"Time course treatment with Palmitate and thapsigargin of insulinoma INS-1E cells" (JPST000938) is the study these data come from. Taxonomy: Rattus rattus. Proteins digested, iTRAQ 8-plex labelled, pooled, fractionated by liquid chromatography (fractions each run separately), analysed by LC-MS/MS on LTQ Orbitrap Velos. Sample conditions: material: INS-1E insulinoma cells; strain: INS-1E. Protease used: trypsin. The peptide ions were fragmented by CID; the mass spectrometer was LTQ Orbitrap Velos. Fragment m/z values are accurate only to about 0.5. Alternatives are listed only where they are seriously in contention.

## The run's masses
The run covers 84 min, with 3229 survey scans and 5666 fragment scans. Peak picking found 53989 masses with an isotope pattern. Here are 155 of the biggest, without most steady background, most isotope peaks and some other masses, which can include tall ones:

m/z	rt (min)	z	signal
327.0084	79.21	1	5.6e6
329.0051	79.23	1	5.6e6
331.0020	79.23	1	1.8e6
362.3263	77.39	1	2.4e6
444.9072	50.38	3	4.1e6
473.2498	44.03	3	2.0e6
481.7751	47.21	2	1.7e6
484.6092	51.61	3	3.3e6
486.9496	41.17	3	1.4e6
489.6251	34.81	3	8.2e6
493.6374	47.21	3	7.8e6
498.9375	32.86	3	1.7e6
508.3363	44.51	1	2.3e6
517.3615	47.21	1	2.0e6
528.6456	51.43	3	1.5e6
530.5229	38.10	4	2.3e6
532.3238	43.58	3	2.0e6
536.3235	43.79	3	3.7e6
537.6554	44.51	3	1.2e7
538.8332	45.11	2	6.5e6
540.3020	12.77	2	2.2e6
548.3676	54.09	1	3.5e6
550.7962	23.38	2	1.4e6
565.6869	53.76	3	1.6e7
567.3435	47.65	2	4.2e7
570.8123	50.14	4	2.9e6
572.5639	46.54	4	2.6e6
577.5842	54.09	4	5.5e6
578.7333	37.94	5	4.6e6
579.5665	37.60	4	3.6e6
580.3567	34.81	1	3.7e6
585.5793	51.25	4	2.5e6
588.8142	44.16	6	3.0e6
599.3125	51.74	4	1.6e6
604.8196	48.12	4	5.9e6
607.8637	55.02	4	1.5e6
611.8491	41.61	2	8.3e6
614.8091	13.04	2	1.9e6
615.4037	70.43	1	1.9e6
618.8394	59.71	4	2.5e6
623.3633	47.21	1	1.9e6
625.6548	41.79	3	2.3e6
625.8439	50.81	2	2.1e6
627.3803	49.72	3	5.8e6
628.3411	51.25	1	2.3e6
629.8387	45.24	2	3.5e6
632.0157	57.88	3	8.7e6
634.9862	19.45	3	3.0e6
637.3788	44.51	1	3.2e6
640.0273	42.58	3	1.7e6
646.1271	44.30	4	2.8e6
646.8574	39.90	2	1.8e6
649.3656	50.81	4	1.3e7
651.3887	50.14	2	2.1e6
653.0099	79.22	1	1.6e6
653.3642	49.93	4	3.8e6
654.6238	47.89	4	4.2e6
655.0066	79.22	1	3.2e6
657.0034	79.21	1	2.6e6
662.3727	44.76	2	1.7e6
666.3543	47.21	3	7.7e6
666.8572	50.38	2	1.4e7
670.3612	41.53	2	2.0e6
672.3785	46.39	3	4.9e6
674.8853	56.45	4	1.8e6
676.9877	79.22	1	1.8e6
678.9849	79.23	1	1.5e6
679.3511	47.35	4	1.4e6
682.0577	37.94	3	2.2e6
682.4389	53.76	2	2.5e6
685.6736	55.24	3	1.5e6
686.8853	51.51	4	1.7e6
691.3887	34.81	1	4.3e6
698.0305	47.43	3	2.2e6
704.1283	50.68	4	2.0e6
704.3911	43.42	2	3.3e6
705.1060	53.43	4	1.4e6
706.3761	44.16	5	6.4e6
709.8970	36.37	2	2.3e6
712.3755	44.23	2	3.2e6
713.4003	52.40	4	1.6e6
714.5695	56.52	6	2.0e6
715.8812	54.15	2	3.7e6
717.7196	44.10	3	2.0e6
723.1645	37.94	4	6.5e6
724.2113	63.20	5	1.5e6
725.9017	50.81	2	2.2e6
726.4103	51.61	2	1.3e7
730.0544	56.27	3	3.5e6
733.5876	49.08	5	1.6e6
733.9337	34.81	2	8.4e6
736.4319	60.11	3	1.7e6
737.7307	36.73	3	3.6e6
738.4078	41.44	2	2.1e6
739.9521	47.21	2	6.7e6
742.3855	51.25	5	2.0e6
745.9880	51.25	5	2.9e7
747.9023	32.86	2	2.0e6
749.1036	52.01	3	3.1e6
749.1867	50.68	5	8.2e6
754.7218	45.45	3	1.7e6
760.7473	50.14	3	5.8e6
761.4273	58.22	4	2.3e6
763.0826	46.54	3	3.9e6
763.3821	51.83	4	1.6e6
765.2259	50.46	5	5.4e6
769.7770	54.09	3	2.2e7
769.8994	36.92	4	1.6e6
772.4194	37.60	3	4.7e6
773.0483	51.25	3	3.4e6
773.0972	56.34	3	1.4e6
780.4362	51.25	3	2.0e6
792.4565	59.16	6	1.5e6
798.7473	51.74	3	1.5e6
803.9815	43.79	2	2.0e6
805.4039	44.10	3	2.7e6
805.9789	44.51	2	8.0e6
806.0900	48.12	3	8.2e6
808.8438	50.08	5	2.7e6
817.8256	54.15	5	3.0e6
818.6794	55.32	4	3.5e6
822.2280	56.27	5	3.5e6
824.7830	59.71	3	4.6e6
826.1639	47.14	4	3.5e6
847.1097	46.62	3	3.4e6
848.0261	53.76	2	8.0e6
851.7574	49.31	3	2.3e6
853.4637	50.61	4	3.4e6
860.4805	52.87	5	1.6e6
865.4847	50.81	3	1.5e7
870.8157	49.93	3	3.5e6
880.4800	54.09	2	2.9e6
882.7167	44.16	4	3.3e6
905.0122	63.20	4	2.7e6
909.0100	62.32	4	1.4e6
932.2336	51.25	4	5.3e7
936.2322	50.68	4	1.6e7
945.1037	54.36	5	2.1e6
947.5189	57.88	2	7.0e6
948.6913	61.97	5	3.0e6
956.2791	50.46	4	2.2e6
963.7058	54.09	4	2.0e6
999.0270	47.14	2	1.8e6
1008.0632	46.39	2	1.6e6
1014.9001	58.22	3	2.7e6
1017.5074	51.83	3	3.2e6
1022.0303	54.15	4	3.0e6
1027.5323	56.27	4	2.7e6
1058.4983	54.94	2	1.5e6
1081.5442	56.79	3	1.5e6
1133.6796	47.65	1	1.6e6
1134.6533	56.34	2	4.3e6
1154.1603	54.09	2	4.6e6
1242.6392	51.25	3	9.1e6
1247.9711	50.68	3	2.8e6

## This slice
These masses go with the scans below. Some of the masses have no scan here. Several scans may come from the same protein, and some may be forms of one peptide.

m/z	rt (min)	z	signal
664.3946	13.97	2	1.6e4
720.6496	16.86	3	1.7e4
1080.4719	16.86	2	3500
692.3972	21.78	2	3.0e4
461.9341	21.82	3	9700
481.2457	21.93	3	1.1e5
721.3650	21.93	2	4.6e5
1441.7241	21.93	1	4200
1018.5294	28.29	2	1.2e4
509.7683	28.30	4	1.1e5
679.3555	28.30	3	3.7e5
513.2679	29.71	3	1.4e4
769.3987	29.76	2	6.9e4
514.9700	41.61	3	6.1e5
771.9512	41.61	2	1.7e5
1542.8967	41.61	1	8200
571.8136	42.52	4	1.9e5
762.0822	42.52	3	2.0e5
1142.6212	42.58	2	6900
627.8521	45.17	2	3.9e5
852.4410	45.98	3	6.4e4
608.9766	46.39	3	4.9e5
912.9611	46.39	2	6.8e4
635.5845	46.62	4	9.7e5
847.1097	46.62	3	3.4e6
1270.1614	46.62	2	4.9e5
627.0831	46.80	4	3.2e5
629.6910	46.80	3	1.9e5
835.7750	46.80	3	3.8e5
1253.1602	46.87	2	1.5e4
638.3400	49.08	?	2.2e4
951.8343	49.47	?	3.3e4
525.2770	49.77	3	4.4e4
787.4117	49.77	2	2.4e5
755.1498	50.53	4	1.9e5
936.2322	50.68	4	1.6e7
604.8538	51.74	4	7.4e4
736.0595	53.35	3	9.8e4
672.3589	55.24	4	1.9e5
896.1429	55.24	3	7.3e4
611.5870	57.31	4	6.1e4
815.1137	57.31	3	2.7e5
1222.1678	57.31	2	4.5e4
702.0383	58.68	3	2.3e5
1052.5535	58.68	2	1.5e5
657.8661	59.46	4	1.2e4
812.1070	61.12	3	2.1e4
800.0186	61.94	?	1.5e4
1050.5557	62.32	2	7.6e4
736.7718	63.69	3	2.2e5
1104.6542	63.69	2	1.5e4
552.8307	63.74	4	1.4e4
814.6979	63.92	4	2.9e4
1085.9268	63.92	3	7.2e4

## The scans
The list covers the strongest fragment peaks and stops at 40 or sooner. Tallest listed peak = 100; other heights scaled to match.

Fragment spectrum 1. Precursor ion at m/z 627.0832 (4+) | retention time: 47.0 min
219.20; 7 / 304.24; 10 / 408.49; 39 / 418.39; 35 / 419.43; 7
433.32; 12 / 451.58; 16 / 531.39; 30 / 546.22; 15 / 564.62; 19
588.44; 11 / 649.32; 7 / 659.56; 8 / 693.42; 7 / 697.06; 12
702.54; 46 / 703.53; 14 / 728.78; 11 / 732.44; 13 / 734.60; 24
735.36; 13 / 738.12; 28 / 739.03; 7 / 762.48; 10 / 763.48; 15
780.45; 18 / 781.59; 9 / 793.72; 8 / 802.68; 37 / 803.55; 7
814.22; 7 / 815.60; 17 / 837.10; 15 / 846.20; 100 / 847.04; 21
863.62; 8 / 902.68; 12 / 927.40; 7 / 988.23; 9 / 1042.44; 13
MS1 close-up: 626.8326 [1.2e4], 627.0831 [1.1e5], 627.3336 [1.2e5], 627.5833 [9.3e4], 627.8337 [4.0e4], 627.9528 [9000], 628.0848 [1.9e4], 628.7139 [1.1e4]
Putative peptide: [+304.2054]-LIGNLSEK[+304.2054]DM[+15.9949]SM[+15.9949]LEER (almost certain)
From: Cytoskeleton-associated protein 5 (Ckap5, A0A8I6ALB1, Rattus norvegicus)
Peak annotations:
304.24	y2
408.49	b5++
418.39	b1
419.43	b1 isotope
433.32	y3
531.39	b2
546.22	y4
564.62	y11+++
588.44	b3
693.42	y5
697.06	y15+++
702.54	b4
703.53	b4 isotope
732.44	b8++
738.12	y9++
762.48	y6-H2O
763.48	y6-NH3
780.45	y6
781.59	y6 isotope
802.68	y10++
815.60	b5
837.10	y11-H2O++
846.20	y11++
863.62	b10++
902.68	b6 or y12++
927.40	y7
988.23	y14++
1042.44	y8

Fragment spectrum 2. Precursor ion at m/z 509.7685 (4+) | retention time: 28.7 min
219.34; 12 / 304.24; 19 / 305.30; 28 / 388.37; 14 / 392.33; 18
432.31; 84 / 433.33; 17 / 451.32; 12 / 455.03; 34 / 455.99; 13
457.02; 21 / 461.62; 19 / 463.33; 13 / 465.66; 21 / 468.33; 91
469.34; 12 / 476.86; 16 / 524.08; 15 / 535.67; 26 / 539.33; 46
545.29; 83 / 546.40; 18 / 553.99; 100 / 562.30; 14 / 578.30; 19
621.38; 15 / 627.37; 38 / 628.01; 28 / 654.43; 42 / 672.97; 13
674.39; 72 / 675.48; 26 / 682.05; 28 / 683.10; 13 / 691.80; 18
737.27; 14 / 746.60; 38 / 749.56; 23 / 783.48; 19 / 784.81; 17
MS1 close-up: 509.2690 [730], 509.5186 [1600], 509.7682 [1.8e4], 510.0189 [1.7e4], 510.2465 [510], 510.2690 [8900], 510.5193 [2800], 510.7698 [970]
Putative peptide: [+304.2054]-YADEM[+15.9949]K[+304.2054]EIQER (almost certain)
From: Transcriptional regulator protein Pur-beta (Purb, Q68A21, Rattus norvegicus)
Peak annotations:
304.24	y2
432.31	y3
433.33	y3 isotope
468.33	b1
469.34	b1 isotope
539.33	b2
545.29	y4
546.40	y4 isotope
553.99	y6++
627.37	y7++
654.43	b3
672.97	b6-H2O++
674.39	y5
675.48	y5 isotope
682.05	b6++
691.80	y8++
746.60	b7++
749.56	y9++
783.48	b4
784.81	y10++

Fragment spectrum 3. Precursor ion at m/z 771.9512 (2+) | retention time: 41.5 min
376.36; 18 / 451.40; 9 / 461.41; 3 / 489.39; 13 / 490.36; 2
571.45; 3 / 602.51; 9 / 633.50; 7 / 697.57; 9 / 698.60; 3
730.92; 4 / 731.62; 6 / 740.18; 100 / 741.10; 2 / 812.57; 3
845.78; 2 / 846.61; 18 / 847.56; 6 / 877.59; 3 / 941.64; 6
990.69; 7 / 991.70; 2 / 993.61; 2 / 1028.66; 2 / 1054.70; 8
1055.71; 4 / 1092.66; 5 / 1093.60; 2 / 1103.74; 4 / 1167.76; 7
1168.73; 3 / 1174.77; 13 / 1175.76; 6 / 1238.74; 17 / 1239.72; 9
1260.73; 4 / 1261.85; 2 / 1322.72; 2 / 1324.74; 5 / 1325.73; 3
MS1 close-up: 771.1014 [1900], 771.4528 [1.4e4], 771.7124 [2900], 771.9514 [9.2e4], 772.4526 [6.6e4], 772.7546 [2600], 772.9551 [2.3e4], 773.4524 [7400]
Putative peptide: [+304.2054]-AILEDM[+15.9949]VK[+304.2054] (almost certain)
From: Long-chain-fatty-acid--CoA ligase 1 (Acsl1, P18163, Rattus norvegicus)
Peak annotations:
376.36	b1
451.40	y1
461.41	a2
489.39	b2
490.36	b2 isotope
602.51	b3
697.57	y3
698.60	y3 isotope
731.62	b4
812.57	y4
846.61	b5
847.56	b5 isotope
941.64	y5
993.61	b6
1054.70	y6
1055.71	y6 isotope
1092.66	b7
1093.60	b7 isotope
1167.76	y7
1168.73	y7 isotope

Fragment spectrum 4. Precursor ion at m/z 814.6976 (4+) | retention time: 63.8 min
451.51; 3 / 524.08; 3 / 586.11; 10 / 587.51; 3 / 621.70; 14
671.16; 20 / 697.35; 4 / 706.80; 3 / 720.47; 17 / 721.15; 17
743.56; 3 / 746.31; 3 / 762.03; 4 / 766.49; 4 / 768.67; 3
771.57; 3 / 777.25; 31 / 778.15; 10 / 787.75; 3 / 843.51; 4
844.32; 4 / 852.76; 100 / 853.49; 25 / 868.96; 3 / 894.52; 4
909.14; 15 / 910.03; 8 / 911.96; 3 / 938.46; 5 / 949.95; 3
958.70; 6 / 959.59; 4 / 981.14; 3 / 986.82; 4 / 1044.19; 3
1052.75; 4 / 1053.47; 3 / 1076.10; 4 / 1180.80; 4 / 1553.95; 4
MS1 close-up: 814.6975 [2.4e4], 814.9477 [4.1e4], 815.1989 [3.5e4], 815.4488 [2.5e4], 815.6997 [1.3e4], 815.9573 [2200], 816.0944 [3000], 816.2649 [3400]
Putative peptide: [+304.2054]-VAQTPGQLAAVVLPPVPANSFQLESDFR (highly likely)
From: RNA polymerase II-associated protein 3 (Rpap3, Q68FQ7, Rattus norvegicus)
Peak annotations:
586.11	b9++
621.70	b10++ or y10++
671.16	b11++
720.47	b12++
766.49	y6
777.25	b13++
843.51	y15-H2O++
852.76	y15++
894.52	y7
909.14	y16++
986.82	b7

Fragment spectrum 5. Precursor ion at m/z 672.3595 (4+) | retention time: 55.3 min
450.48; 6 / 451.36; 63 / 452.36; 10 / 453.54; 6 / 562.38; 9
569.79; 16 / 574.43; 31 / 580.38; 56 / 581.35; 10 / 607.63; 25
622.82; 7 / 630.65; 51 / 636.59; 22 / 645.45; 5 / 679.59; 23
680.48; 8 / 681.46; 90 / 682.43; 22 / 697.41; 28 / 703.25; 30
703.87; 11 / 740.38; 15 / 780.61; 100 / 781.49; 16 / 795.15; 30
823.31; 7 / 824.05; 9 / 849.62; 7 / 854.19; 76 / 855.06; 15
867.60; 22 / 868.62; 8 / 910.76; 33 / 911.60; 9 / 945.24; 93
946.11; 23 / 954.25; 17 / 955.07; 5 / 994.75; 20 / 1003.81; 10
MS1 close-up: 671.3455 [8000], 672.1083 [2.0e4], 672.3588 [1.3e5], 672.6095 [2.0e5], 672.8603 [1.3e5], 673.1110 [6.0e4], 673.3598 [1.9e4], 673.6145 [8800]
Putative peptide: [+304.2054]-QFHETAEPISDFLSVTEK[+304.2054] (almost certain)
From: Microtubule-actin cross-linking factor 1 (Macf1, D3ZHV2, Rattus norvegicus)
Peak annotations:
451.36	y1
452.36	y1 isotope
562.38	b2-H2O or y2-H2O
574.43	b7++
580.38	y2 or b2
622.82	b8++
679.59	b9++
681.46	y3
682.43	y3 isotope
703.25	y16+++
780.61	y4 or b11++
849.62	y5-H2O
854.19	b12++
867.60	y5
868.62	y5 isotope
910.76	b13++
945.24	b14-H2O++
954.25	b14++
994.75	b15-H2O++
1003.81	b15++

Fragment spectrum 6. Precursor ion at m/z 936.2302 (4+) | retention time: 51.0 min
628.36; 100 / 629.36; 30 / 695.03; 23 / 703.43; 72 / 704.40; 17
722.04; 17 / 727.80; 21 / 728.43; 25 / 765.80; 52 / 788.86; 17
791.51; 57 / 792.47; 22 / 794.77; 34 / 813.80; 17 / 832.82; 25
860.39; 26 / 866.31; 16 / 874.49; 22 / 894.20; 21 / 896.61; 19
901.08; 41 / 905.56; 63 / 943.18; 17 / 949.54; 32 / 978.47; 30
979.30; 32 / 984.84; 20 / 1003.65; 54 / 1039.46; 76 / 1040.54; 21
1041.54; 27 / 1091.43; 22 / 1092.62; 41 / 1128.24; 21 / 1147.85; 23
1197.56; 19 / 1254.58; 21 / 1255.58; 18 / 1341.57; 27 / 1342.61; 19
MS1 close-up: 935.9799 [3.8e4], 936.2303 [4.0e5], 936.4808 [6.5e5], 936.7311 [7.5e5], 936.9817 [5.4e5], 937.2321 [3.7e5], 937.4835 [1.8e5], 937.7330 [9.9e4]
Putative peptide: no peptide assigned

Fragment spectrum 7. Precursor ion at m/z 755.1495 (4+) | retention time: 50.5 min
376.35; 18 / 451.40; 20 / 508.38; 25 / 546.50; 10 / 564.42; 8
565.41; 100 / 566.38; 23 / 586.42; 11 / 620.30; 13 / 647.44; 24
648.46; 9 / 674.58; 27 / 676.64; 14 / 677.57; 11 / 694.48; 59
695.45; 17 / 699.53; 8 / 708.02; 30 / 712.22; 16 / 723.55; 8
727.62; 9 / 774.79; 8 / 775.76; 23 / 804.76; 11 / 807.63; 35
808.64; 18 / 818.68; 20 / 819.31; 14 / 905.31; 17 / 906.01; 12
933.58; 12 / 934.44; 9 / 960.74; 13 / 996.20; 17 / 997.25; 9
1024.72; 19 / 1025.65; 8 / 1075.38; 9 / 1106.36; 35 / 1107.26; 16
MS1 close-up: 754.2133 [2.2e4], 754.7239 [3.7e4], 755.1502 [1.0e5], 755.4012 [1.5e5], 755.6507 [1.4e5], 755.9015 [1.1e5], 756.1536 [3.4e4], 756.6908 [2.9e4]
Putative peptide: not identified

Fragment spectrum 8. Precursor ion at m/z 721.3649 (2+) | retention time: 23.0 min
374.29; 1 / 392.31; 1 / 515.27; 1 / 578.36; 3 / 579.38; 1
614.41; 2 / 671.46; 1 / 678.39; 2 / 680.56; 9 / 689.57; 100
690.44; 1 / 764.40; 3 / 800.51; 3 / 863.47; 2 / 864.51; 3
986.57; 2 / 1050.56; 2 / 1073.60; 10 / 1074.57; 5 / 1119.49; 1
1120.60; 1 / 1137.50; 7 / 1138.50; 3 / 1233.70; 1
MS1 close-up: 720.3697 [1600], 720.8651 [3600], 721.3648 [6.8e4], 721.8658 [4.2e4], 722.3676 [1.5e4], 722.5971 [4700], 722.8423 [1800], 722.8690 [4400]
Putative peptide: [+304.2054]-SGEGEVSGLM[+15.9949]R (highly likely)
From: Transcription intermediary factor 1-beta (Trim28, O08629, Rattus norvegicus)
Peak annotations:
392.31	b1
578.36	b3
678.39	y6
764.40	b5
863.47	b6
864.51	y8
1120.60	b9

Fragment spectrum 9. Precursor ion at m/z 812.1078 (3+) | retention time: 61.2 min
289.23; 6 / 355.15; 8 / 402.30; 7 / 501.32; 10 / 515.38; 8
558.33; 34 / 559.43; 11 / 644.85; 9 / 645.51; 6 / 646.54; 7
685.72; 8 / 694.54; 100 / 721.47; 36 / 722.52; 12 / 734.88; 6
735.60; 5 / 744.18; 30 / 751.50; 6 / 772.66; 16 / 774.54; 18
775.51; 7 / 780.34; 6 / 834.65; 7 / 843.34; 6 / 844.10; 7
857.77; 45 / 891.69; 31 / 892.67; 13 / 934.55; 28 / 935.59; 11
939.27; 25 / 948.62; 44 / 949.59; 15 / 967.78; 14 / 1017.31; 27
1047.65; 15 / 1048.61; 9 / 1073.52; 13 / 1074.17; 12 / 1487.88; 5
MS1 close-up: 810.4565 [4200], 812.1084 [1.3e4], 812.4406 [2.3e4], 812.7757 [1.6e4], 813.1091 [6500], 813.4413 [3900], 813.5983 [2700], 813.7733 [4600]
Putative peptide: [+304.2054]-VEIQC[+57.0215]PEQVVGGIYGVLNR (almost certain)
From: Elongation factor 2 (Eef2, P05197, Rattus norvegicus)
Peak annotations:
289.23	y2
402.30	y3
501.32	y4
558.33	y5
559.43	y5 isotope
644.85	b8++
646.54	b3
694.54	b9++
721.47	y6
722.52	y6 isotope
734.88	b10-H2O++
744.18	b10++
772.66	b11++
774.54	b4
775.51	b4 isotope
834.65	y7
857.77	b13++
891.69	y8
892.67	y8 isotope
934.55	b5
935.59	b5 isotope
939.27	b14++
948.62	y9
949.59	y9 isotope
967.78	b15++
1017.31	b16++
1047.65	y10
1048.61	y10 isotope
1073.52	b17++

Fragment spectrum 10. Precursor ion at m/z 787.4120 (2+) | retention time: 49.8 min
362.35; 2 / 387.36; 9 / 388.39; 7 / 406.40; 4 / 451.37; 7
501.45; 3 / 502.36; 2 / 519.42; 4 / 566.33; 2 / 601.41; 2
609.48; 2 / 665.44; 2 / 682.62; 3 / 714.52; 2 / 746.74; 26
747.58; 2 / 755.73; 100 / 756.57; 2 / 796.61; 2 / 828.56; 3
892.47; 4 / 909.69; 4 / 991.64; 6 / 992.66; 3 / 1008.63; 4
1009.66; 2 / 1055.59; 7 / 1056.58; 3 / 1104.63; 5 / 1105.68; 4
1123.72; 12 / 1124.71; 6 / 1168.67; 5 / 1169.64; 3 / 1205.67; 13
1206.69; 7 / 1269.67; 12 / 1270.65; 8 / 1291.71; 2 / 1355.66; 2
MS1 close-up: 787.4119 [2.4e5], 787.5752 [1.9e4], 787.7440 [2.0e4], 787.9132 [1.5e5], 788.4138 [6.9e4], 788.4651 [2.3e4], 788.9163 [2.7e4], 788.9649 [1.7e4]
Putative peptide: [+304.2054]-TIYNLVDM[+15.9949]ER (almost certain)
From: Integrator complex subunit 13 (Ints13, A0A8I5ZWB2, Rattus norvegicus)
Peak annotations:
406.40	b1
451.37	y3
501.45	b2-H2O
519.42	b2
566.33	y4
682.62	b3
796.61	b4
892.47	y7
909.69	b5
991.64	b6-NH3
992.66	b6-NH3 isotope
1008.63	b6
1009.66	b6 isotope
1055.59	y8
1056.58	y8 isotope
1123.72	b7
1124.71	b7 isotope
1168.67	y9
1169.64	y9 isotope

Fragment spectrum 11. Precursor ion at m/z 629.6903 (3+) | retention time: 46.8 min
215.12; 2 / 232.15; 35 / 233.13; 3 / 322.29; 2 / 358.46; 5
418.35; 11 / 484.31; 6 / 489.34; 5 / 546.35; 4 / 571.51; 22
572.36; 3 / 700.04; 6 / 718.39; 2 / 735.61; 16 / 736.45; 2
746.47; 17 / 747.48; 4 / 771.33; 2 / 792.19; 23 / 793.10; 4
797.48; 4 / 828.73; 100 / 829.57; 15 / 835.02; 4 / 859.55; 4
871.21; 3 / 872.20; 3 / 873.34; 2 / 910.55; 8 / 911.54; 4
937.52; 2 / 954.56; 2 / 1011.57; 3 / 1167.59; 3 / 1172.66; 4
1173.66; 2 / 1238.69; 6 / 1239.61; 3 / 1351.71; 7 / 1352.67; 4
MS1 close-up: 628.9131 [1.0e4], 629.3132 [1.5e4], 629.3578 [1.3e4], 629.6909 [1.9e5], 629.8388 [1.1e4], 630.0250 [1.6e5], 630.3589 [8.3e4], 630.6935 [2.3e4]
Putative peptide: [+304.2054]-LAGAELPTDRVIDGR (almost certain)
From: Steryl-sulfatase (Sts, P15589, Rattus norvegicus)
Peak annotations:
215.12	y2-NH3
232.15	y2
358.46	y6++
418.35	b1
489.34	b2
546.35	b3
571.51	y10++
700.04	y13++
735.61	y14++
746.47	b5
747.48	b5 isotope
828.73	b13++
859.55	b6
1011.57	y9-NH3
1172.66	b9
1173.66	b9 isotope

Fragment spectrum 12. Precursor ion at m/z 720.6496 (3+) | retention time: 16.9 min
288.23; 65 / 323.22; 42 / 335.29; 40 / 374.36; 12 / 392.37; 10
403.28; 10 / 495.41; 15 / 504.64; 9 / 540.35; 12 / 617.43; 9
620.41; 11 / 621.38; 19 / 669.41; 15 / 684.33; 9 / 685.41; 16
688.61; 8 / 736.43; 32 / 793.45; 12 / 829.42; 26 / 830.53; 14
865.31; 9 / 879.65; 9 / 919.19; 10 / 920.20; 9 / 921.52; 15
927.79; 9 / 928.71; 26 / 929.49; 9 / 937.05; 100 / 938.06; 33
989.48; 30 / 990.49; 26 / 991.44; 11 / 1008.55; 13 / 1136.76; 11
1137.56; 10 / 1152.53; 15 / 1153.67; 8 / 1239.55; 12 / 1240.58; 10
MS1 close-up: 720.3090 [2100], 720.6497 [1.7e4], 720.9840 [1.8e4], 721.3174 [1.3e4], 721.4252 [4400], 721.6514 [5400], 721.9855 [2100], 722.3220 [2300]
Putative peptide: [+304.2054]-STQDGQSYC[+57.0215]C[+57.0215]EHDLR (almost certain)
From: Nuclear receptor binding SET domain protein 2 (Nsd2, D4A9J4, Rattus norvegicus)
Peak annotations:
288.23	y2
335.29	y5++
392.37	b1
403.28	y3
495.41	y7++
540.35	y4
620.41	y9++
621.38	b3
669.41	y5
684.33	y10++
736.43	b4
793.45	b5
829.42	y6
830.53	y6 isotope
879.65	b12++
921.52	b6
937.05	b13++
989.48	y7
1008.55	b7
1152.53	y8
1239.55	y9
1240.58	y9 isotope

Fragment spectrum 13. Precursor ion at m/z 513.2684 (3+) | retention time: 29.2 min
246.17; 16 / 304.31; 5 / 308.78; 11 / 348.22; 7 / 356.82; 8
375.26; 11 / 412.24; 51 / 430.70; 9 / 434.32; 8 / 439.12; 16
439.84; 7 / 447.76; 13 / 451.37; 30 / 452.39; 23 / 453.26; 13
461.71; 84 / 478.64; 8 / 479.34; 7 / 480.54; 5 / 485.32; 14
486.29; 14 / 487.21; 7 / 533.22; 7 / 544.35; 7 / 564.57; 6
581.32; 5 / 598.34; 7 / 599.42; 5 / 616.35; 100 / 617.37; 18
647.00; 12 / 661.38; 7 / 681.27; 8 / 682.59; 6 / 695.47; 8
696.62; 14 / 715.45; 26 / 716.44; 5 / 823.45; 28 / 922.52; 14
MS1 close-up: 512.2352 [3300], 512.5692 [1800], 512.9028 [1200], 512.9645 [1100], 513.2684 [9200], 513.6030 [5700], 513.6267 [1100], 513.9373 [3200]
Putative peptide: [+304.2054]-M[+15.9949]ENQVLQEAR (almost certain)
From: Brefeldin A-inhibited guanine nucleotide-exchange protein 2 (Arfgef2, Q7TSU1, Rattus norvegicus)
Peak annotations:
246.17	y2
308.78	y5++
375.26	y3
412.24	b4++
461.71	b5++
479.34	y8++
485.32	y4-H2O
581.32	b2
598.34	y5-H2O
616.35	y5
617.37	y5 isotope
647.00	b8++
682.59	b9++
695.47	b3
715.45	y6
716.44	y6 isotope
823.45	b4
922.52	b5

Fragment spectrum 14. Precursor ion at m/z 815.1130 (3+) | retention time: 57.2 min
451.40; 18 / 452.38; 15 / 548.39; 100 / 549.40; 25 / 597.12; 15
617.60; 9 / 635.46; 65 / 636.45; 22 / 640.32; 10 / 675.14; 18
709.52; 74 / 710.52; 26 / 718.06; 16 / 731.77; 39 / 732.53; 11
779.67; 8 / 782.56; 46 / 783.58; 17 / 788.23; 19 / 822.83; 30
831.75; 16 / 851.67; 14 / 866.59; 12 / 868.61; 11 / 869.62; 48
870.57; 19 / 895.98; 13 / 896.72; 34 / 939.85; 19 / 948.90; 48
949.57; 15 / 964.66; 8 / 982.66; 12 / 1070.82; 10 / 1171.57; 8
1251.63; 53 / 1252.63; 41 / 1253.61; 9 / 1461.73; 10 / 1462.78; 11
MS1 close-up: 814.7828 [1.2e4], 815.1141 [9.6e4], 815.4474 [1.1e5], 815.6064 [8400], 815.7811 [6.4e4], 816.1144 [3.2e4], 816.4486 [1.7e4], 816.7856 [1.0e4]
Putative peptide: [+304.2054]-FSGLPSNDEPILSFSPK[+304.2054] (almost certain)
From: Phosphatidylinositol 4-phosphate 3-kinase C2 domain-containing subunit alpha (Pik3c2a, D3ZTF6, Rattus norvegicus)
Peak annotations:
451.40	y1
548.39	y2
549.40	y2 isotope
597.12	y8++
617.60	b9-H2O++ or y3-H2O
635.46	y3
636.45	y3 isotope
675.14	b10++
709.52	b4
710.52	b4 isotope
731.77	b11++
782.56	y4
783.58	y4 isotope
788.23	b12++
831.75	b13++
869.62	y5
870.57	y5 isotope
895.98	b14-H2O++
948.90	b15++
964.66	y6-H2O
982.66	y6
1251.63	b9
1252.63	b9 isotope
1461.73	b11

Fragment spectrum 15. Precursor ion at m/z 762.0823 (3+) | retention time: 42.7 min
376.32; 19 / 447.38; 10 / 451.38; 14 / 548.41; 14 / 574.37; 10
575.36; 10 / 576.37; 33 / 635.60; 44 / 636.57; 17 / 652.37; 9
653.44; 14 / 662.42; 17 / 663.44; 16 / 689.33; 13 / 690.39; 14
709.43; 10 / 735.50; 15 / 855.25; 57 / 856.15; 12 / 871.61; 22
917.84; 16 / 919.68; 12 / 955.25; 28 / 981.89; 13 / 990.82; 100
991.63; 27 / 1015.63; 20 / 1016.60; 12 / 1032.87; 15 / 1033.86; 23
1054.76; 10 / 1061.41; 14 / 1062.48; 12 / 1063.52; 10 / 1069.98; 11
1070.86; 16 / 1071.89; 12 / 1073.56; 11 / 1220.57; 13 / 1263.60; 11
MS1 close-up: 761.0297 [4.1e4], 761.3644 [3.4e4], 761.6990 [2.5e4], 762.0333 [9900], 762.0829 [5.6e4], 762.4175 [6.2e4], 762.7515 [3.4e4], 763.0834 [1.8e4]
Putative peptide: [+304.2054]-AAEPNLDLERYQEK[+304.2054] (highly likely)
From: Microtubule-actin cross-linking factor 1 (Macf1, D3ZHV2, Rattus norvegicus)
Peak annotations:
376.32	b1
447.38	b2
451.38	y1
548.41	a3
576.37	b3
635.60	y7++
855.25	y11++
871.61	y4
917.84	b13++
919.68	y12++
955.25	y13++
1015.63	b7
1016.60	b7 isotope

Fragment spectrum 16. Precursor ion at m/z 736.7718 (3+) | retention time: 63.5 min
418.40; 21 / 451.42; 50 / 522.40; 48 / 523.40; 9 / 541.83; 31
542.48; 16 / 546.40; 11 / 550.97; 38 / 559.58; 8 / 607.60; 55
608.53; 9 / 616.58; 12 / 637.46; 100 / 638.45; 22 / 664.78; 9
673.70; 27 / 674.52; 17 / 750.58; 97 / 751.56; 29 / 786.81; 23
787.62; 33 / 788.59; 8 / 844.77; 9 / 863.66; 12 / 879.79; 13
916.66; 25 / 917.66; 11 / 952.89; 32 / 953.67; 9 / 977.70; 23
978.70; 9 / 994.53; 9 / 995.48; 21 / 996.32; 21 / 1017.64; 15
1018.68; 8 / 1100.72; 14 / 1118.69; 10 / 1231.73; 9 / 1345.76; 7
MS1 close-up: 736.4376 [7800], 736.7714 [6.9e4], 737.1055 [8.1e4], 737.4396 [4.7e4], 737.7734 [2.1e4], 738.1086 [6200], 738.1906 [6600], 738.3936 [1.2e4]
Putative peptide: [+304.2054]-IQQIETTLNILDAK[+304.2054] (almost certain)
From: WASH complex subunit 3 (Washc3, D3ZKX1, Rattus norvegicus)
Peak annotations:
418.40	b1
451.42	y1
522.40	y2
523.40	y2 isotope
546.40	b2
550.97	b7-H2O++
607.60	b8-H2O++
616.58	b8++
637.46	y3
638.45	y3 isotope
673.70	b9++
750.58	y4
751.56	y4 isotope
786.81	b11++
787.62	b4
788.59	b4 isotope
863.66	y5
879.79	b13++
916.66	b5
917.66	b5 isotope
977.70	y6
978.70	y6 isotope
1017.64	b6
1018.68	b6 isotope
1100.72	b7-H2O
1118.69	b7
1231.73	b8
1345.76	b9

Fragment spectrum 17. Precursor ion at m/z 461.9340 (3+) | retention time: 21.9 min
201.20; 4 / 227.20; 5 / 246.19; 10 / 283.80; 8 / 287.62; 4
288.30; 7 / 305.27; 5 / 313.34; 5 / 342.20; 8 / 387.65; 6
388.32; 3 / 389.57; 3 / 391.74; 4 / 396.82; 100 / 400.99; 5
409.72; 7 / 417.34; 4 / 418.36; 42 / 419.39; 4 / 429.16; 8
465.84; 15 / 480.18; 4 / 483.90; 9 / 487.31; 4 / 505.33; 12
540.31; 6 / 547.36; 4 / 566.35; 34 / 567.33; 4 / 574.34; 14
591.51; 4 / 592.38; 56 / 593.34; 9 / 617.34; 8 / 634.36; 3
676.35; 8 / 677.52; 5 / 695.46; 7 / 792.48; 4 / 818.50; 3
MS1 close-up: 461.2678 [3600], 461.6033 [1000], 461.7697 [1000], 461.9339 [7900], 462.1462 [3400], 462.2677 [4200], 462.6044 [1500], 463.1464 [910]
Putative peptide: [+304.2054]-ISSPEDK[+304.2054] (almost certain)
From: Nuclear receptor binding SET domain protein 2 (Nsd2, D4A9J4, Rattus norvegicus)
Peak annotations:
283.80	y2++
396.82	y4++
409.72	b5++
418.36	b1
419.39	b1 isotope
483.90	y6++
487.31	b2-H2O
505.33	b2
566.35	y2
567.33	y2 isotope
574.34	b3-H2O
592.38	b3
593.34	b3 isotope
695.46	y3
792.48	y4
818.50	b5

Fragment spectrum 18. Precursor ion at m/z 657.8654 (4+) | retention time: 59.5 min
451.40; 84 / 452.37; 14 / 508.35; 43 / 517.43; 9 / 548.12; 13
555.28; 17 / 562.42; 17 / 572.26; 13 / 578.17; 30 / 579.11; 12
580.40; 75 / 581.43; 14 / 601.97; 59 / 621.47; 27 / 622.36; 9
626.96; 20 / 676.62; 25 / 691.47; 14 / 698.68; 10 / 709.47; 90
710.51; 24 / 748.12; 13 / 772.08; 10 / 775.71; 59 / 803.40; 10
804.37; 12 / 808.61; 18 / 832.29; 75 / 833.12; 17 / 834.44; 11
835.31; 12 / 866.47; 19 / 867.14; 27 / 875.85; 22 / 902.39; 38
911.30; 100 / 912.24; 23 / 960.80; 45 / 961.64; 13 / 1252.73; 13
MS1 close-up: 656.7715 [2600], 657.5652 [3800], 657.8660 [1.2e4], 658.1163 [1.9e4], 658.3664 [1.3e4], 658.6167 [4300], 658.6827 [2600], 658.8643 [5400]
Putative peptide: [+304.2054]-AVQFGTGELRDAISAVEEK[+304.2054] (almost certain)
From: KIF-binding protein (Kifbp, Q4G074, Rattus norvegicus)
Peak annotations:
451.40	y1
452.37	y1 isotope
562.42	y2-H2O
580.40	y2
581.43	y2 isotope
691.47	y3-H2O
709.47	y3
710.51	y3 isotope
775.71	b12++
808.61	y4
832.29	b13++
875.85	b14++
911.30	b15++
960.80	b16++

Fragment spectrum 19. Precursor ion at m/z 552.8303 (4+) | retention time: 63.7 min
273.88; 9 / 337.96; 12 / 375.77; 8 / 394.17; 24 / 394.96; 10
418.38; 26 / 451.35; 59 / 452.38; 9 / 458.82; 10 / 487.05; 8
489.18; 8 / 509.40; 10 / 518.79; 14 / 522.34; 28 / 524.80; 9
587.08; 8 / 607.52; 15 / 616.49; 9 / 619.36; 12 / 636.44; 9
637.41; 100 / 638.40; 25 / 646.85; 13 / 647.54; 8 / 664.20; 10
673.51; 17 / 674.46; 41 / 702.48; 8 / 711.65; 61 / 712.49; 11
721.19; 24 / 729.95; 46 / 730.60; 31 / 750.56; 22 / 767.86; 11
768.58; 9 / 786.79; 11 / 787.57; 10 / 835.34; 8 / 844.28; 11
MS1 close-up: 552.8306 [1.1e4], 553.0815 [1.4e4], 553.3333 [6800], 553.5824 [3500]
The same neutral mass as scan 16, in a different charge state and at about the same time. Recurring here: that scan's b1, b8++, b9++, b11++, y1, y2, y3 and y4.
Putative peptide: [+304.2054]-IQQIETTLNILDAK[+304.2054] (almost certain)
From: WASH complex subunit 3 (Washc3, D3ZKX1, Rattus norvegicus)
Peak annotations:
375.77	y4++
418.38	b1
451.35	y1
452.38	y1 isotope
489.18	y6++
522.34	y2
607.52	b8-H2O++
616.49	b8++
637.41	y3
638.40	y3 isotope
646.85	y9++
673.51	b9++
674.46	b3
711.65	y10++
721.19	b10-H2O++
729.95	b10++
750.56	y4
767.86	y11++
786.79	b11++
844.28	b12++

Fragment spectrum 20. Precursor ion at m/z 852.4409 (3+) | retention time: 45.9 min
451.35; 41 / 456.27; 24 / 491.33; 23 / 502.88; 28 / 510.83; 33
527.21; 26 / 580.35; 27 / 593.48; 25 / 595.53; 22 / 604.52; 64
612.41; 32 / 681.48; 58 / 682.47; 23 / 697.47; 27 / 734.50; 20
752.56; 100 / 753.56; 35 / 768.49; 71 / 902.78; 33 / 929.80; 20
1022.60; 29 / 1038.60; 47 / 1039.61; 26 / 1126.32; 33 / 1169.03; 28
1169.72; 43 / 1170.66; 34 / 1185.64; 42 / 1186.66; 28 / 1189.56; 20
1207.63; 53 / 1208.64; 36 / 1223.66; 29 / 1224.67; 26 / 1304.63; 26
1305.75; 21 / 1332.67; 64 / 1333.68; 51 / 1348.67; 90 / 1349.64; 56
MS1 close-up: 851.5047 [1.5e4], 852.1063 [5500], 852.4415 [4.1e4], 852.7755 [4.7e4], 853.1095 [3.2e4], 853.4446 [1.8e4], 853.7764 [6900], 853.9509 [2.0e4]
Putative peptide: no reliable match

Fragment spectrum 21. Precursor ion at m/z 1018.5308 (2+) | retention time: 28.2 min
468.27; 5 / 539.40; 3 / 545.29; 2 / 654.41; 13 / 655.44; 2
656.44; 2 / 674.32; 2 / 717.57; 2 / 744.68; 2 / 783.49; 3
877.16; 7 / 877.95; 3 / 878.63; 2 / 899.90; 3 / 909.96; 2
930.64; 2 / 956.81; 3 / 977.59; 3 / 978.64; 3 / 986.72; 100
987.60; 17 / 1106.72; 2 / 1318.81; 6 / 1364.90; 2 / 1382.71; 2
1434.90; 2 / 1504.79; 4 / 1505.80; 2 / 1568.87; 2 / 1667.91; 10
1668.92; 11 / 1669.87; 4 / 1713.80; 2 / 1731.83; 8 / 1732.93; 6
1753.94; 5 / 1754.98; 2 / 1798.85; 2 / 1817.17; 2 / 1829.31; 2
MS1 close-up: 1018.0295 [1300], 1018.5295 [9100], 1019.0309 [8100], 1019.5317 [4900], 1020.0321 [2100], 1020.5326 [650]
Same neutral mass as scan 2, at another charge and at about the same time. Recurring here: that scan's b1, b2, b3, b4 and y4.
Putative peptide: [+304.2054]-YADEM[+15.9949]K[+304.2054]EIQER (highly likely)
From: Transcriptional regulator protein Pur-beta (Purb, Q68A21, Rattus norvegicus)
Peak annotations:
468.27	b1
539.40	b2
545.29	y4
654.41	b3
655.44	b3 isotope
656.44	y5-H2O
783.49	b4
1106.72	y6
1364.90	y8-H2O
1382.71	y8
1568.87	y10
1732.93	b9

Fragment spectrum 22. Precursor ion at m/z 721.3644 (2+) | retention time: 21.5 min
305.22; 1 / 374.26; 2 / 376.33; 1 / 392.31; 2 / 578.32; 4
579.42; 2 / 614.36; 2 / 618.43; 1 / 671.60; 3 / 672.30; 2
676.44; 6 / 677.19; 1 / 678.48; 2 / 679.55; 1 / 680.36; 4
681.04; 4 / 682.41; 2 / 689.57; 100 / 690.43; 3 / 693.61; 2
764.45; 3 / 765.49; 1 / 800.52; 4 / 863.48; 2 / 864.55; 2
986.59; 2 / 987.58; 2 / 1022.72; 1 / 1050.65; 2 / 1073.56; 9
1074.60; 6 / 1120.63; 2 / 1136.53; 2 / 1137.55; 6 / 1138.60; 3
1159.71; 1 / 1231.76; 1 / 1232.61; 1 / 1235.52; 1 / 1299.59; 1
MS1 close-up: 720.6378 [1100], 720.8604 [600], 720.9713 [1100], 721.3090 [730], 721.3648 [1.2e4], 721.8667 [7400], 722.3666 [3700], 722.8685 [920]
Same precursor as scan 8, but 2 min earlier. Recurring here: that scan's b1, b3, b5, b6, y6 and y8.
Putative peptide: [+304.2054]-SGEGEVSGLM[+15.9949]R (highly likely)
From: Transcription intermediary factor 1-beta (Trim28, O08629, Rattus norvegicus)
Peak annotations:
392.31	b1
578.32	b3
678.48	y6
764.45	b5
765.49	b5 isotope
863.48	b6
864.55	y8
1050.65	y10

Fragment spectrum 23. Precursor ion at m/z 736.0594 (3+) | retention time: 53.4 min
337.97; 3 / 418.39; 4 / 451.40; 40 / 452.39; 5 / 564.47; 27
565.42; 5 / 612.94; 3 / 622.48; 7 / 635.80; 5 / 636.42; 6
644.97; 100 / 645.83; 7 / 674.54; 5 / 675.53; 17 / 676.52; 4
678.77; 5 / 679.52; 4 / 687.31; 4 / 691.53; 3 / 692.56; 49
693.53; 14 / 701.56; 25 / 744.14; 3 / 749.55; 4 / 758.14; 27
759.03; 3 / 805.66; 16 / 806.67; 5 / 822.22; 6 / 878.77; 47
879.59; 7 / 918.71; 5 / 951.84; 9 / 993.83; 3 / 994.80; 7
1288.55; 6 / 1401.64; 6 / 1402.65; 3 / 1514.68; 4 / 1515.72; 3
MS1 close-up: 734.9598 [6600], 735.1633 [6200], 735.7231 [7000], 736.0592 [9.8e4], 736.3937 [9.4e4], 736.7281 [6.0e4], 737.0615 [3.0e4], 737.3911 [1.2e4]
Putative peptide: QHFM[+15.9949]DSRIPC[+57.0215]LIVAAK[+304.2054] (about even) or QHFMDSRIP[+15.9949]C[+57.0215]LIVAAK[+304.2054] (less likely)
From: Mitochondrial Rho GTPase (Rhot1, A1L1L6, Rattus norvegicus), if the peptide is right
Peak annotations, taking the likeliest candidate:
451.40	y1
452.39	y1 isotope
564.47	b9++
644.97	b10++ or y9++
674.54	y4-H2O
675.53	y4-NH3 or b5
692.56	y4
693.53	y4 isotope
701.56	b11++
758.14	b12++
805.66	y5
806.67	y5 isotope
878.77	b15++
918.71	y6
1288.55	b10
1401.64	b11
1402.65	b11 isotope
1514.68	b12
1515.72	b12 isotope

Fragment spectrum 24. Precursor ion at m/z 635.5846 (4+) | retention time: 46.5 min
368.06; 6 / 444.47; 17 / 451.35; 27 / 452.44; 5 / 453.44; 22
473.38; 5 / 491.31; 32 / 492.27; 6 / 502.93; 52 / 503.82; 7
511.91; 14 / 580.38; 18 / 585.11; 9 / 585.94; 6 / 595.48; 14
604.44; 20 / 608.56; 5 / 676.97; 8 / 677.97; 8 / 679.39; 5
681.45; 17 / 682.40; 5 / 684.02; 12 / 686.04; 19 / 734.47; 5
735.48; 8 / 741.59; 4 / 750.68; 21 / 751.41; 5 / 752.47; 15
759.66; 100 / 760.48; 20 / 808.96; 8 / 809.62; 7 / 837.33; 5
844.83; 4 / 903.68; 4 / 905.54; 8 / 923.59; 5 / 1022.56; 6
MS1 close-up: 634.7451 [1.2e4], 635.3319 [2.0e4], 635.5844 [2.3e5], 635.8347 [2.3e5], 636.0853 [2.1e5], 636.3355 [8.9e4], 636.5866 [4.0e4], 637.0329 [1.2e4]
Putative peptide: [+304.2054]-SVPM[+15.9949]STVFYPSDGVATEK[+304.2054] (almost certain)
From: Transketolase (Tkt, P50137, Rattus norvegicus)
Peak annotations:
451.35	y1
452.44	y1 isotope
473.38	b2-H2O
491.31	b2
492.27	b2 isotope
511.91	b7++
580.38	y2
595.48	y9-H2O++
604.44	y9++
676.97	y10-H2O++
681.45	y3
682.40	y3 isotope
686.04	y10++
734.47	y4-H2O
752.47	y4
759.66	y11++
808.96	y12++
905.54	b6-H2O
923.59	b6
1022.56	b7

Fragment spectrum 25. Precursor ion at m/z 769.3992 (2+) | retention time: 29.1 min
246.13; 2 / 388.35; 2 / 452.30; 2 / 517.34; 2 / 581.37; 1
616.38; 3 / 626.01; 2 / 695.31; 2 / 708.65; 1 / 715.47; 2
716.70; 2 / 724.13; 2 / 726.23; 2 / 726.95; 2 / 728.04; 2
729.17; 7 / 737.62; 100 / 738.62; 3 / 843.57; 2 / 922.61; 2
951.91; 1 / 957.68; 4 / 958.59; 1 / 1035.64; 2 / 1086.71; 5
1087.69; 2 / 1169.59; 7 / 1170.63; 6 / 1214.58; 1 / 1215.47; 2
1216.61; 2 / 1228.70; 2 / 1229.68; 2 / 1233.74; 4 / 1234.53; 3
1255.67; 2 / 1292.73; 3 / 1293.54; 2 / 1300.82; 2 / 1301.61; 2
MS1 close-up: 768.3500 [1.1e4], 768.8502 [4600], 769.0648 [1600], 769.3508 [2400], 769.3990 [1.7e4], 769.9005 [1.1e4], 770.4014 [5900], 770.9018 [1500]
The same neutral mass as scan 13, at another charge and at about the same time. Recurring here: that scan's b5, y2, y5 and y6.
Putative peptide: [+304.2054]-M[+15.9949]ENQVLQEAR (highly likely)
From: Brefeldin A-inhibited guanine nucleotide-exchange protein 2 (Arfgef2, Q7TSU1, Rattus norvegicus)
Peak annotations:
246.13	y2
616.38	y5
715.47	y6
922.61	b5
957.68	y8
958.59	y8 isotope
1035.64	b6
1086.71	y9
1087.69	y9 isotope
1292.73	b8
1293.54	b8 isotope

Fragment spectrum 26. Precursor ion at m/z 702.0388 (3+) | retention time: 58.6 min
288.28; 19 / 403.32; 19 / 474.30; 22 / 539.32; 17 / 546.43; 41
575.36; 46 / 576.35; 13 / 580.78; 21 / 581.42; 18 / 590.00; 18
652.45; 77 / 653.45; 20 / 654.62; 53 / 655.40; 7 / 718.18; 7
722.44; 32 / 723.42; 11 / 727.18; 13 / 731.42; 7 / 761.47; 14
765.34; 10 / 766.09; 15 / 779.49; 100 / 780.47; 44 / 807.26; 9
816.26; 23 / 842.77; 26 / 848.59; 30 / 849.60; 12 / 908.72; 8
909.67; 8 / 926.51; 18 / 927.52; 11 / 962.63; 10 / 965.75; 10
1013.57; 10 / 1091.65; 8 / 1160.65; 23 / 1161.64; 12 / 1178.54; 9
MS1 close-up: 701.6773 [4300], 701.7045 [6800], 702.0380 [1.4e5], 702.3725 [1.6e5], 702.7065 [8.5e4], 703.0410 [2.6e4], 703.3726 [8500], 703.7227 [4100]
Putative peptide: [+304.2054]-AYLPVNESFGFTADLR (almost certain)
From: Elongation factor 2 (Eef2, P05197, Rattus norvegicus)
Peak annotations:
288.28	y2
403.32	y3
474.30	y4
539.32	b2
546.43	b7++
575.36	y5
576.35	y5 isotope
590.00	b8++
652.45	b3
653.45	b3 isotope
654.62	b9-H2O++
718.18	y13-H2O++
722.44	y6
723.42	y6 isotope
727.18	y13++
731.42	b4-H2O
761.47	y7-H2O
765.34	b11++
779.49	y7
780.47	y7 isotope
816.26	b12++
848.59	b5
849.60	b5 isotope
926.51	y8
927.52	y8 isotope
962.63	b6
965.75	b15++
1013.57	y9
1091.65	b7
1160.65	b8-H2O
1161.64	b8-H2O isotope
1178.54	b8

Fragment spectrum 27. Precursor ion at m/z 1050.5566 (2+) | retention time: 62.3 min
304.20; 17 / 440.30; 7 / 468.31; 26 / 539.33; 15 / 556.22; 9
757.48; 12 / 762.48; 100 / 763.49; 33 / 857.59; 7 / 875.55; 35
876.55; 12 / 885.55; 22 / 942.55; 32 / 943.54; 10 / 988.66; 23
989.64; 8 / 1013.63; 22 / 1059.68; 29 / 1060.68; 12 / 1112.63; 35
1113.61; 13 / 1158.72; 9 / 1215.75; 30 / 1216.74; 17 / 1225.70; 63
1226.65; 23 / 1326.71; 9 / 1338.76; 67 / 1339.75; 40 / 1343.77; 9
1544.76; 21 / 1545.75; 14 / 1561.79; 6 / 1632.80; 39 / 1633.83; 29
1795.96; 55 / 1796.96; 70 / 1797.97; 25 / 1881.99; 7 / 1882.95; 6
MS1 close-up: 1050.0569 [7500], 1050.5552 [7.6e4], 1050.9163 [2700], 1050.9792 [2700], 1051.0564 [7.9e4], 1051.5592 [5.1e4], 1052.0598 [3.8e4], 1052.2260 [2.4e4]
Putative peptide: [+304.2054]-YAW[+31.9898]QGVALLPFVDER (highly likely)
From: 5'-3' exoribonuclease (Xrn2, A6K799, Rattus norvegicus)
Peak annotations:
304.20	y2
440.30	a1
468.31	b1
539.33	b2
757.48	b3
762.48	y6
763.49	y6 isotope
875.55	y7
876.55	y7 isotope
885.55	b4
942.55	b5
943.54	b5 isotope
988.66	y8
989.64	y8 isotope
1013.63	a6
1059.68	y9
1060.68	y9 isotope
1112.63	b7
1113.61	b7 isotope
1158.72	y10
1215.75	y11
1216.74	y11 isotope
1225.70	b8
1226.65	b8 isotope
1326.71	y12-NH3
1338.76	b9
1339.75	b9 isotope
1343.77	y12
1544.76	y13-NH3
1545.75	y13-NH3 isotope
1561.79	y13
1632.80	y14
1633.83	y14 isotope
1796.96	b13
1797.97	b13 isotope

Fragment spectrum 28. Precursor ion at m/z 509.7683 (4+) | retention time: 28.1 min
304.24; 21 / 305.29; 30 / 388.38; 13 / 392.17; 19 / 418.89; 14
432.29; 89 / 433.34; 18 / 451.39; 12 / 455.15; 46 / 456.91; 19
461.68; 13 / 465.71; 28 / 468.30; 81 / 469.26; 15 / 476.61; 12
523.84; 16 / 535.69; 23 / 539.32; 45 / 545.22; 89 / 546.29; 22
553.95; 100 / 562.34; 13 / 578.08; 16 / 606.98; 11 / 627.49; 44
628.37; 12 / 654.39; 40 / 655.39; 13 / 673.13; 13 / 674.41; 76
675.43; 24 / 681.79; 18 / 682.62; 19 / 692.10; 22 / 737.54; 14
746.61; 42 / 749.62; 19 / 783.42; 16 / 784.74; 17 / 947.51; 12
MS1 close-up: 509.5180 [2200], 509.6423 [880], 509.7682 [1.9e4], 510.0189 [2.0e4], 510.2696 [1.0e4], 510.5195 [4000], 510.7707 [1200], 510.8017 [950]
The same precursor as scan 2. Shared peaks include that scan's y2, y3, y4, y5, y6++, y7++, y8++ and y9++.
Putative peptide: [+304.2054]-YADEM[+15.9949]K[+304.2054]EIQER (almost certain)
From: Transcriptional regulator protein Pur-beta (Purb, Q68A21, Rattus norvegicus)
Peak annotations:
304.24	y2
418.89	y7+++
432.29	y3
433.34	y3 isotope
456.91	b5-H2O++
465.71	b5++
468.30	b1
469.26	b1 isotope
523.84	y10+++
539.32	b2
545.22	y4
546.29	y4 isotope
553.95	y6++
627.49	y7++
654.39	b3
655.39	b3 isotope
673.13	b6-H2O++
674.41	y5
675.43	y5 isotope
681.79	b6++
692.10	y8++
737.54	b7-H2O++
746.61	b7++
749.62	y9++
783.42	b4

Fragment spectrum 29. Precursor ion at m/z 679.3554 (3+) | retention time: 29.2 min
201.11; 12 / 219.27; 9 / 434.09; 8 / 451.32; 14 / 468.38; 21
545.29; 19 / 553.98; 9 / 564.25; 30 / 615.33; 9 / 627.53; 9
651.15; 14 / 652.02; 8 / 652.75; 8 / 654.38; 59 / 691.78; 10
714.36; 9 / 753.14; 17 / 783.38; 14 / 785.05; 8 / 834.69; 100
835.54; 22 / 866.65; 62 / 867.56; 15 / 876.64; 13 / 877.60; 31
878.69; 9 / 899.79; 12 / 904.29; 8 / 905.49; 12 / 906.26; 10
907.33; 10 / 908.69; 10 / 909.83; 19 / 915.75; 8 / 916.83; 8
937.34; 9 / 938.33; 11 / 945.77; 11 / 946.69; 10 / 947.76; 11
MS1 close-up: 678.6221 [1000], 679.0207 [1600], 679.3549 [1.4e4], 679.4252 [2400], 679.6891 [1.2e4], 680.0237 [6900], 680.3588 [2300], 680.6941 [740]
Same neutral mass as scan 28, in a different charge state. Recurring here: that scan's b1, b3, b4, y4, y6++, y7++ and y8++.
Putative peptide: [+304.2054]-YADEM[+15.9949]K[+304.2054]EIQER (almost certain)
From: Transcriptional regulator protein Pur-beta (Purb, Q68A21, Rattus norvegicus)
Peak annotations:
468.38	b1
545.29	y4
553.98	y6++
627.53	y7++
654.38	b3
691.78	y8++
783.38	b4
785.05	y10++
866.65	b9++

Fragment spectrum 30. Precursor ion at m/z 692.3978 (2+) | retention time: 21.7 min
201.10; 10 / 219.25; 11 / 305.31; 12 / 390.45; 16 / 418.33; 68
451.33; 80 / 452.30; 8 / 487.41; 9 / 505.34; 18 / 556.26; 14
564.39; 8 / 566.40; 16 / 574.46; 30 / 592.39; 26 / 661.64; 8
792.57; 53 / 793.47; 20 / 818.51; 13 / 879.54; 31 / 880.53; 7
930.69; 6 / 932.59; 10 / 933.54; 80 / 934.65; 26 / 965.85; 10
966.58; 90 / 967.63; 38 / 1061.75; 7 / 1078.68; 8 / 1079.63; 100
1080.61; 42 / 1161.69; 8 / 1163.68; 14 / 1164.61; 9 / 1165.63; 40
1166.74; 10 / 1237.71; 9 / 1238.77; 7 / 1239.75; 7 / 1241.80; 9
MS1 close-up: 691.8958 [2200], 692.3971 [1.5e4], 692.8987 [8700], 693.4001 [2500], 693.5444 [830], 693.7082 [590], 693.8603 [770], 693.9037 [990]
Same neutral mass as scan 17, at another charge and at about the same time. Shared peaks include that scan's b1, b2, b3, b5, y2 and y4.
Putative peptide: [+304.2054]-ISSPEDK[+304.2054] (almost certain)
From: Nuclear receptor binding SET domain protein 2 (Nsd2, D4A9J4, Rattus norvegicus)
Peak annotations:
390.45	a1
418.33	b1
451.33	y1
452.30	y1 isotope
487.41	b2-H2O
505.34	b2
564.39	a3
566.40	y2
574.46	b3-H2O
592.39	b3
792.57	y4
793.47	y4 isotope
818.51	b5
879.54	y5
880.53	y5 isotope
933.54	b6
934.65	b6 isotope
966.58	y6
967.63	y6 isotope

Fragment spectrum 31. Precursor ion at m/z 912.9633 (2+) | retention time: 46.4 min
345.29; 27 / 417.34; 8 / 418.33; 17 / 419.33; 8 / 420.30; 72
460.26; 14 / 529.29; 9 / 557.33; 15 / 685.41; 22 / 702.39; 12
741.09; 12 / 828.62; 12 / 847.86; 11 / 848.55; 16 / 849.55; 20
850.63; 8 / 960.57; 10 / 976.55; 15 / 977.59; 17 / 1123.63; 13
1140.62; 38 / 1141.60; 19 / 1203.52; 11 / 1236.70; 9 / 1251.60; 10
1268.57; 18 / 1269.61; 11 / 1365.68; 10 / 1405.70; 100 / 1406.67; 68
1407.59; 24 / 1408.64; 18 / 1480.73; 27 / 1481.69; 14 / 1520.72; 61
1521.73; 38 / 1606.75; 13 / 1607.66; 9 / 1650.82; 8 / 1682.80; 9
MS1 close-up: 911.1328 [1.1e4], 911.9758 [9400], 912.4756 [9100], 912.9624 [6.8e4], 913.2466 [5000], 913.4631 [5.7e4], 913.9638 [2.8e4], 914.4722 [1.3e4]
Putative peptide: [+304.2054]-DHQYQFLEDAVR (almost certain)
From: Transcription intermediary factor 1-beta (Trim28, O08629, Rattus norvegicus)
Peak annotations:
345.29	y3
420.30	b1
460.26	y4
529.29	a2
557.33	b2
685.41	b3
702.39	y6
741.09	b9++
848.55	b4
849.55	y7
850.63	y7 isotope
960.57	y8-NH3
976.55	b5
977.59	y8
1123.63	b6
1140.62	y9
1141.60	y9 isotope
1236.70	b7
1251.60	y10-NH3
1268.57	y10
1269.61	y10 isotope
1365.68	b8
1405.70	y11
1406.67	y11 isotope
1480.73	b9
1481.69	b9 isotope
1650.82	b11

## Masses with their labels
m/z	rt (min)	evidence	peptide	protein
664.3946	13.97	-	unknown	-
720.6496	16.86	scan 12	[+304.2054]-STQDGQSYC[+57.0215]C[+57.0215]EHDLR	Nsd2
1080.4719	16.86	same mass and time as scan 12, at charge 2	[+304.2054]-STQDGQSYC[+57.0215]C[+57.0215]EHDLR	Nsd2
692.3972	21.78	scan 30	[+304.2054]-ISSPEDK[+304.2054]	Nsd2
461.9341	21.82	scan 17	[+304.2054]-ISSPEDK[+304.2054]	Nsd2
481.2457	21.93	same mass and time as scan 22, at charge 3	[+304.2054]-SGEGEVSGLM[+15.9949]R	Trim28
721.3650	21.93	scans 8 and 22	[+304.2054]-SGEGEVSGLM[+15.9949]R	Trim28
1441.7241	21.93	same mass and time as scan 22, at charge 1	[+304.2054]-SGEGEVSGLM[+15.9949]R	Trim28
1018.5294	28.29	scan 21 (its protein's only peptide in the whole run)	[+304.2054]-YADEM[+15.9949]K[+304.2054]EIQER	Purb (rests on one peptide)
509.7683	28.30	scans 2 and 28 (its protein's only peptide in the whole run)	[+304.2054]-YADEM[+15.9949]K[+304.2054]EIQER	Purb (rests on one peptide)
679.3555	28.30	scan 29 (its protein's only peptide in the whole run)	[+304.2054]-YADEM[+15.9949]K[+304.2054]EIQER	Purb (rests on one peptide)
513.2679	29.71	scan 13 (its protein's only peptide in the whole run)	[+304.2054]-M[+15.9949]ENQVLQEAR	Arfgef2 (rests on one peptide)
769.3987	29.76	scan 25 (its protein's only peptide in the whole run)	[+304.2054]-M[+15.9949]ENQVLQEAR	Arfgef2 (rests on one peptide)
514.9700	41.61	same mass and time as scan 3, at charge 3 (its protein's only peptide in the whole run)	[+304.2054]-AILEDM[+15.9949]VK[+304.2054]	Acsl1 (rests on one peptide)
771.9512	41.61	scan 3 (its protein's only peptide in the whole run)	[+304.2054]-AILEDM[+15.9949]VK[+304.2054]	Acsl1 (rests on one peptide)
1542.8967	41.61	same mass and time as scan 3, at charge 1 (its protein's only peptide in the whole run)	[+304.2054]-AILEDM[+15.9949]VK[+304.2054]	Acsl1 (rests on one peptide)
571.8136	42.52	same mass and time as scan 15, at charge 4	[+304.2054]-AAEPNLDLERYQEK[+304.2054]	Macf1
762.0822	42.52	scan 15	[+304.2054]-AAEPNLDLERYQEK[+304.2054]	Macf1
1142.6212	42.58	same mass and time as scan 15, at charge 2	[+304.2054]-AAEPNLDLERYQEK[+304.2054]	Macf1
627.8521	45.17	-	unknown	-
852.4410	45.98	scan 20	unknown	-
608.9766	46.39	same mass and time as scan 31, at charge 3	[+304.2054]-DHQYQFLEDAVR	Trim28
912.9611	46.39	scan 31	[+304.2054]-DHQYQFLEDAVR	Trim28
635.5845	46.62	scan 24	[+304.2054]-SVPM[+15.9949]STVFYPSDGVATEK[+304.2054]	Tkt
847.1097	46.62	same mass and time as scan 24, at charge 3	[+304.2054]-SVPM[+15.9949]STVFYPSDGVATEK[+304.2054]	Tkt
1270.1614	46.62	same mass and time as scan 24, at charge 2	[+304.2054]-SVPM[+15.9949]STVFYPSDGVATEK[+304.2054]	Tkt
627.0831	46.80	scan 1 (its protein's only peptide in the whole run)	[+304.2054]-LIGNLSEK[+304.2054]DM[+15.9949]SM[+15.9949]LEER	Ckap5 (rests on one peptide)
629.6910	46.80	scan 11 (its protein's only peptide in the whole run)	[+304.2054]-LAGAELPTDRVIDGR	Sts (rests on one peptide)
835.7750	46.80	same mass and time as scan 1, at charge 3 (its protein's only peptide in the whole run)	[+304.2054]-LIGNLSEK[+304.2054]DM[+15.9949]SM[+15.9949]LEER	Ckap5 (rests on one peptide)
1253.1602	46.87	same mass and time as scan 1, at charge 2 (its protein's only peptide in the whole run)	[+304.2054]-LIGNLSEK[+304.2054]DM[+15.9949]SM[+15.9949]LEER	Ckap5 (rests on one peptide)
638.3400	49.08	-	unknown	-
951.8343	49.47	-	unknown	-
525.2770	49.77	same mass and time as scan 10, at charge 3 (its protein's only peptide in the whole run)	[+304.2054]-TIYNLVDM[+15.9949]ER	Ints13 (rests on one peptide)
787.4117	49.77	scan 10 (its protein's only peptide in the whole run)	[+304.2054]-TIYNLVDM[+15.9949]ER	Ints13 (rests on one peptide)
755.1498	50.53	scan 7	unknown	-
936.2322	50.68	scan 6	unknown	-
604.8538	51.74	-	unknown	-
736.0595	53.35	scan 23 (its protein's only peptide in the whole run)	QHFM[+15.9949]DSRIPC[+57.0215]LIVAAK[+304.2054] (only a guess)	Rhot1, if the peptide is right (rests on one peptide)
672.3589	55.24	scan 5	[+304.2054]-QFHETAEPISDFLSVTEK[+304.2054]	Macf1
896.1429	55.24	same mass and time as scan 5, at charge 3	[+304.2054]-QFHETAEPISDFLSVTEK[+304.2054]	Macf1
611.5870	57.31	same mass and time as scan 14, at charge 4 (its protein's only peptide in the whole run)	[+304.2054]-FSGLPSNDEPILSFSPK[+304.2054]	Pik3c2a (rests on one peptide)
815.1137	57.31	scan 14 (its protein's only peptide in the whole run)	[+304.2054]-FSGLPSNDEPILSFSPK[+304.2054]	Pik3c2a (rests on one peptide)
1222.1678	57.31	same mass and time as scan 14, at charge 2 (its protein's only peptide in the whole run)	[+304.2054]-FSGLPSNDEPILSFSPK[+304.2054]	Pik3c2a (rests on one peptide)
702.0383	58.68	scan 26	[+304.2054]-AYLPVNESFGFTADLR	Eef2
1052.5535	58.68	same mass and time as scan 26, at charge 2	[+304.2054]-AYLPVNESFGFTADLR	Eef2
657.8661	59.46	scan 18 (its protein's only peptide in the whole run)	[+304.2054]-AVQFGTGELRDAISAVEEK[+304.2054]	Kifbp (rests on one peptide)
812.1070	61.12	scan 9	[+304.2054]-VEIQC[+57.0215]PEQVVGGIYGVLNR	Eef2
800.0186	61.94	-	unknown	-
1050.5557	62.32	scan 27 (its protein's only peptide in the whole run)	[+304.2054]-YAW[+31.9898]QGVALLPFVDER	Xrn2 (rests on one peptide)
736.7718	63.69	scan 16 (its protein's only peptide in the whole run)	[+304.2054]-IQQIETTLNILDAK[+304.2054]	Washc3 (rests on one peptide)
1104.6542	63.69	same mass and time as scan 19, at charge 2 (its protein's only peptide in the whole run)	[+304.2054]-IQQIETTLNILDAK[+304.2054]	Washc3 (rests on one peptide)
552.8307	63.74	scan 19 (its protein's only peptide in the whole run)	[+304.2054]-IQQIETTLNILDAK[+304.2054]	Washc3 (rests on one peptide)
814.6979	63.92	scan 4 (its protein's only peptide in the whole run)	[+304.2054]-VAQTPGQLAAVVLPPVPANSFQLESDFR	Rpap3 (rests on one peptide)
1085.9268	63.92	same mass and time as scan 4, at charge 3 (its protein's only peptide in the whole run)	[+304.2054]-VAQTPGQLAAVVLPPVPANSFQLESDFR	Rpap3 (rests on one peptide)

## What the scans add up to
- Scans 5 and 15: 2 peptides of Microtubule-actin cross-linking factor 1 (Macf1, D3ZHV2, Rattus norvegicus). These scans cover residues 1235-1248 and 3390-3407 of its 5430 residues.
- Scans 8, 22 and 31: 2 peptides of Transcription intermediary factor 1-beta (Trim28, O08629, Rattus norvegicus). These scans cover residues 241-252 and 474-484 of its 835 residues.
- Scans 9 and 26: 2 peptides of Elongation factor 2 (Eef2, P05197, Rattus norvegicus). These scans cover residues 747-765 and 786-801 of its 858 residues.
- Scans 12, 17 and 30: 2 peptides of Nuclear receptor binding SET domain protein 2 (Nsd2, D4A9J4, Rattus norvegicus). These scans cover residues 192-198 and 1255-1269 of its 1305 residues.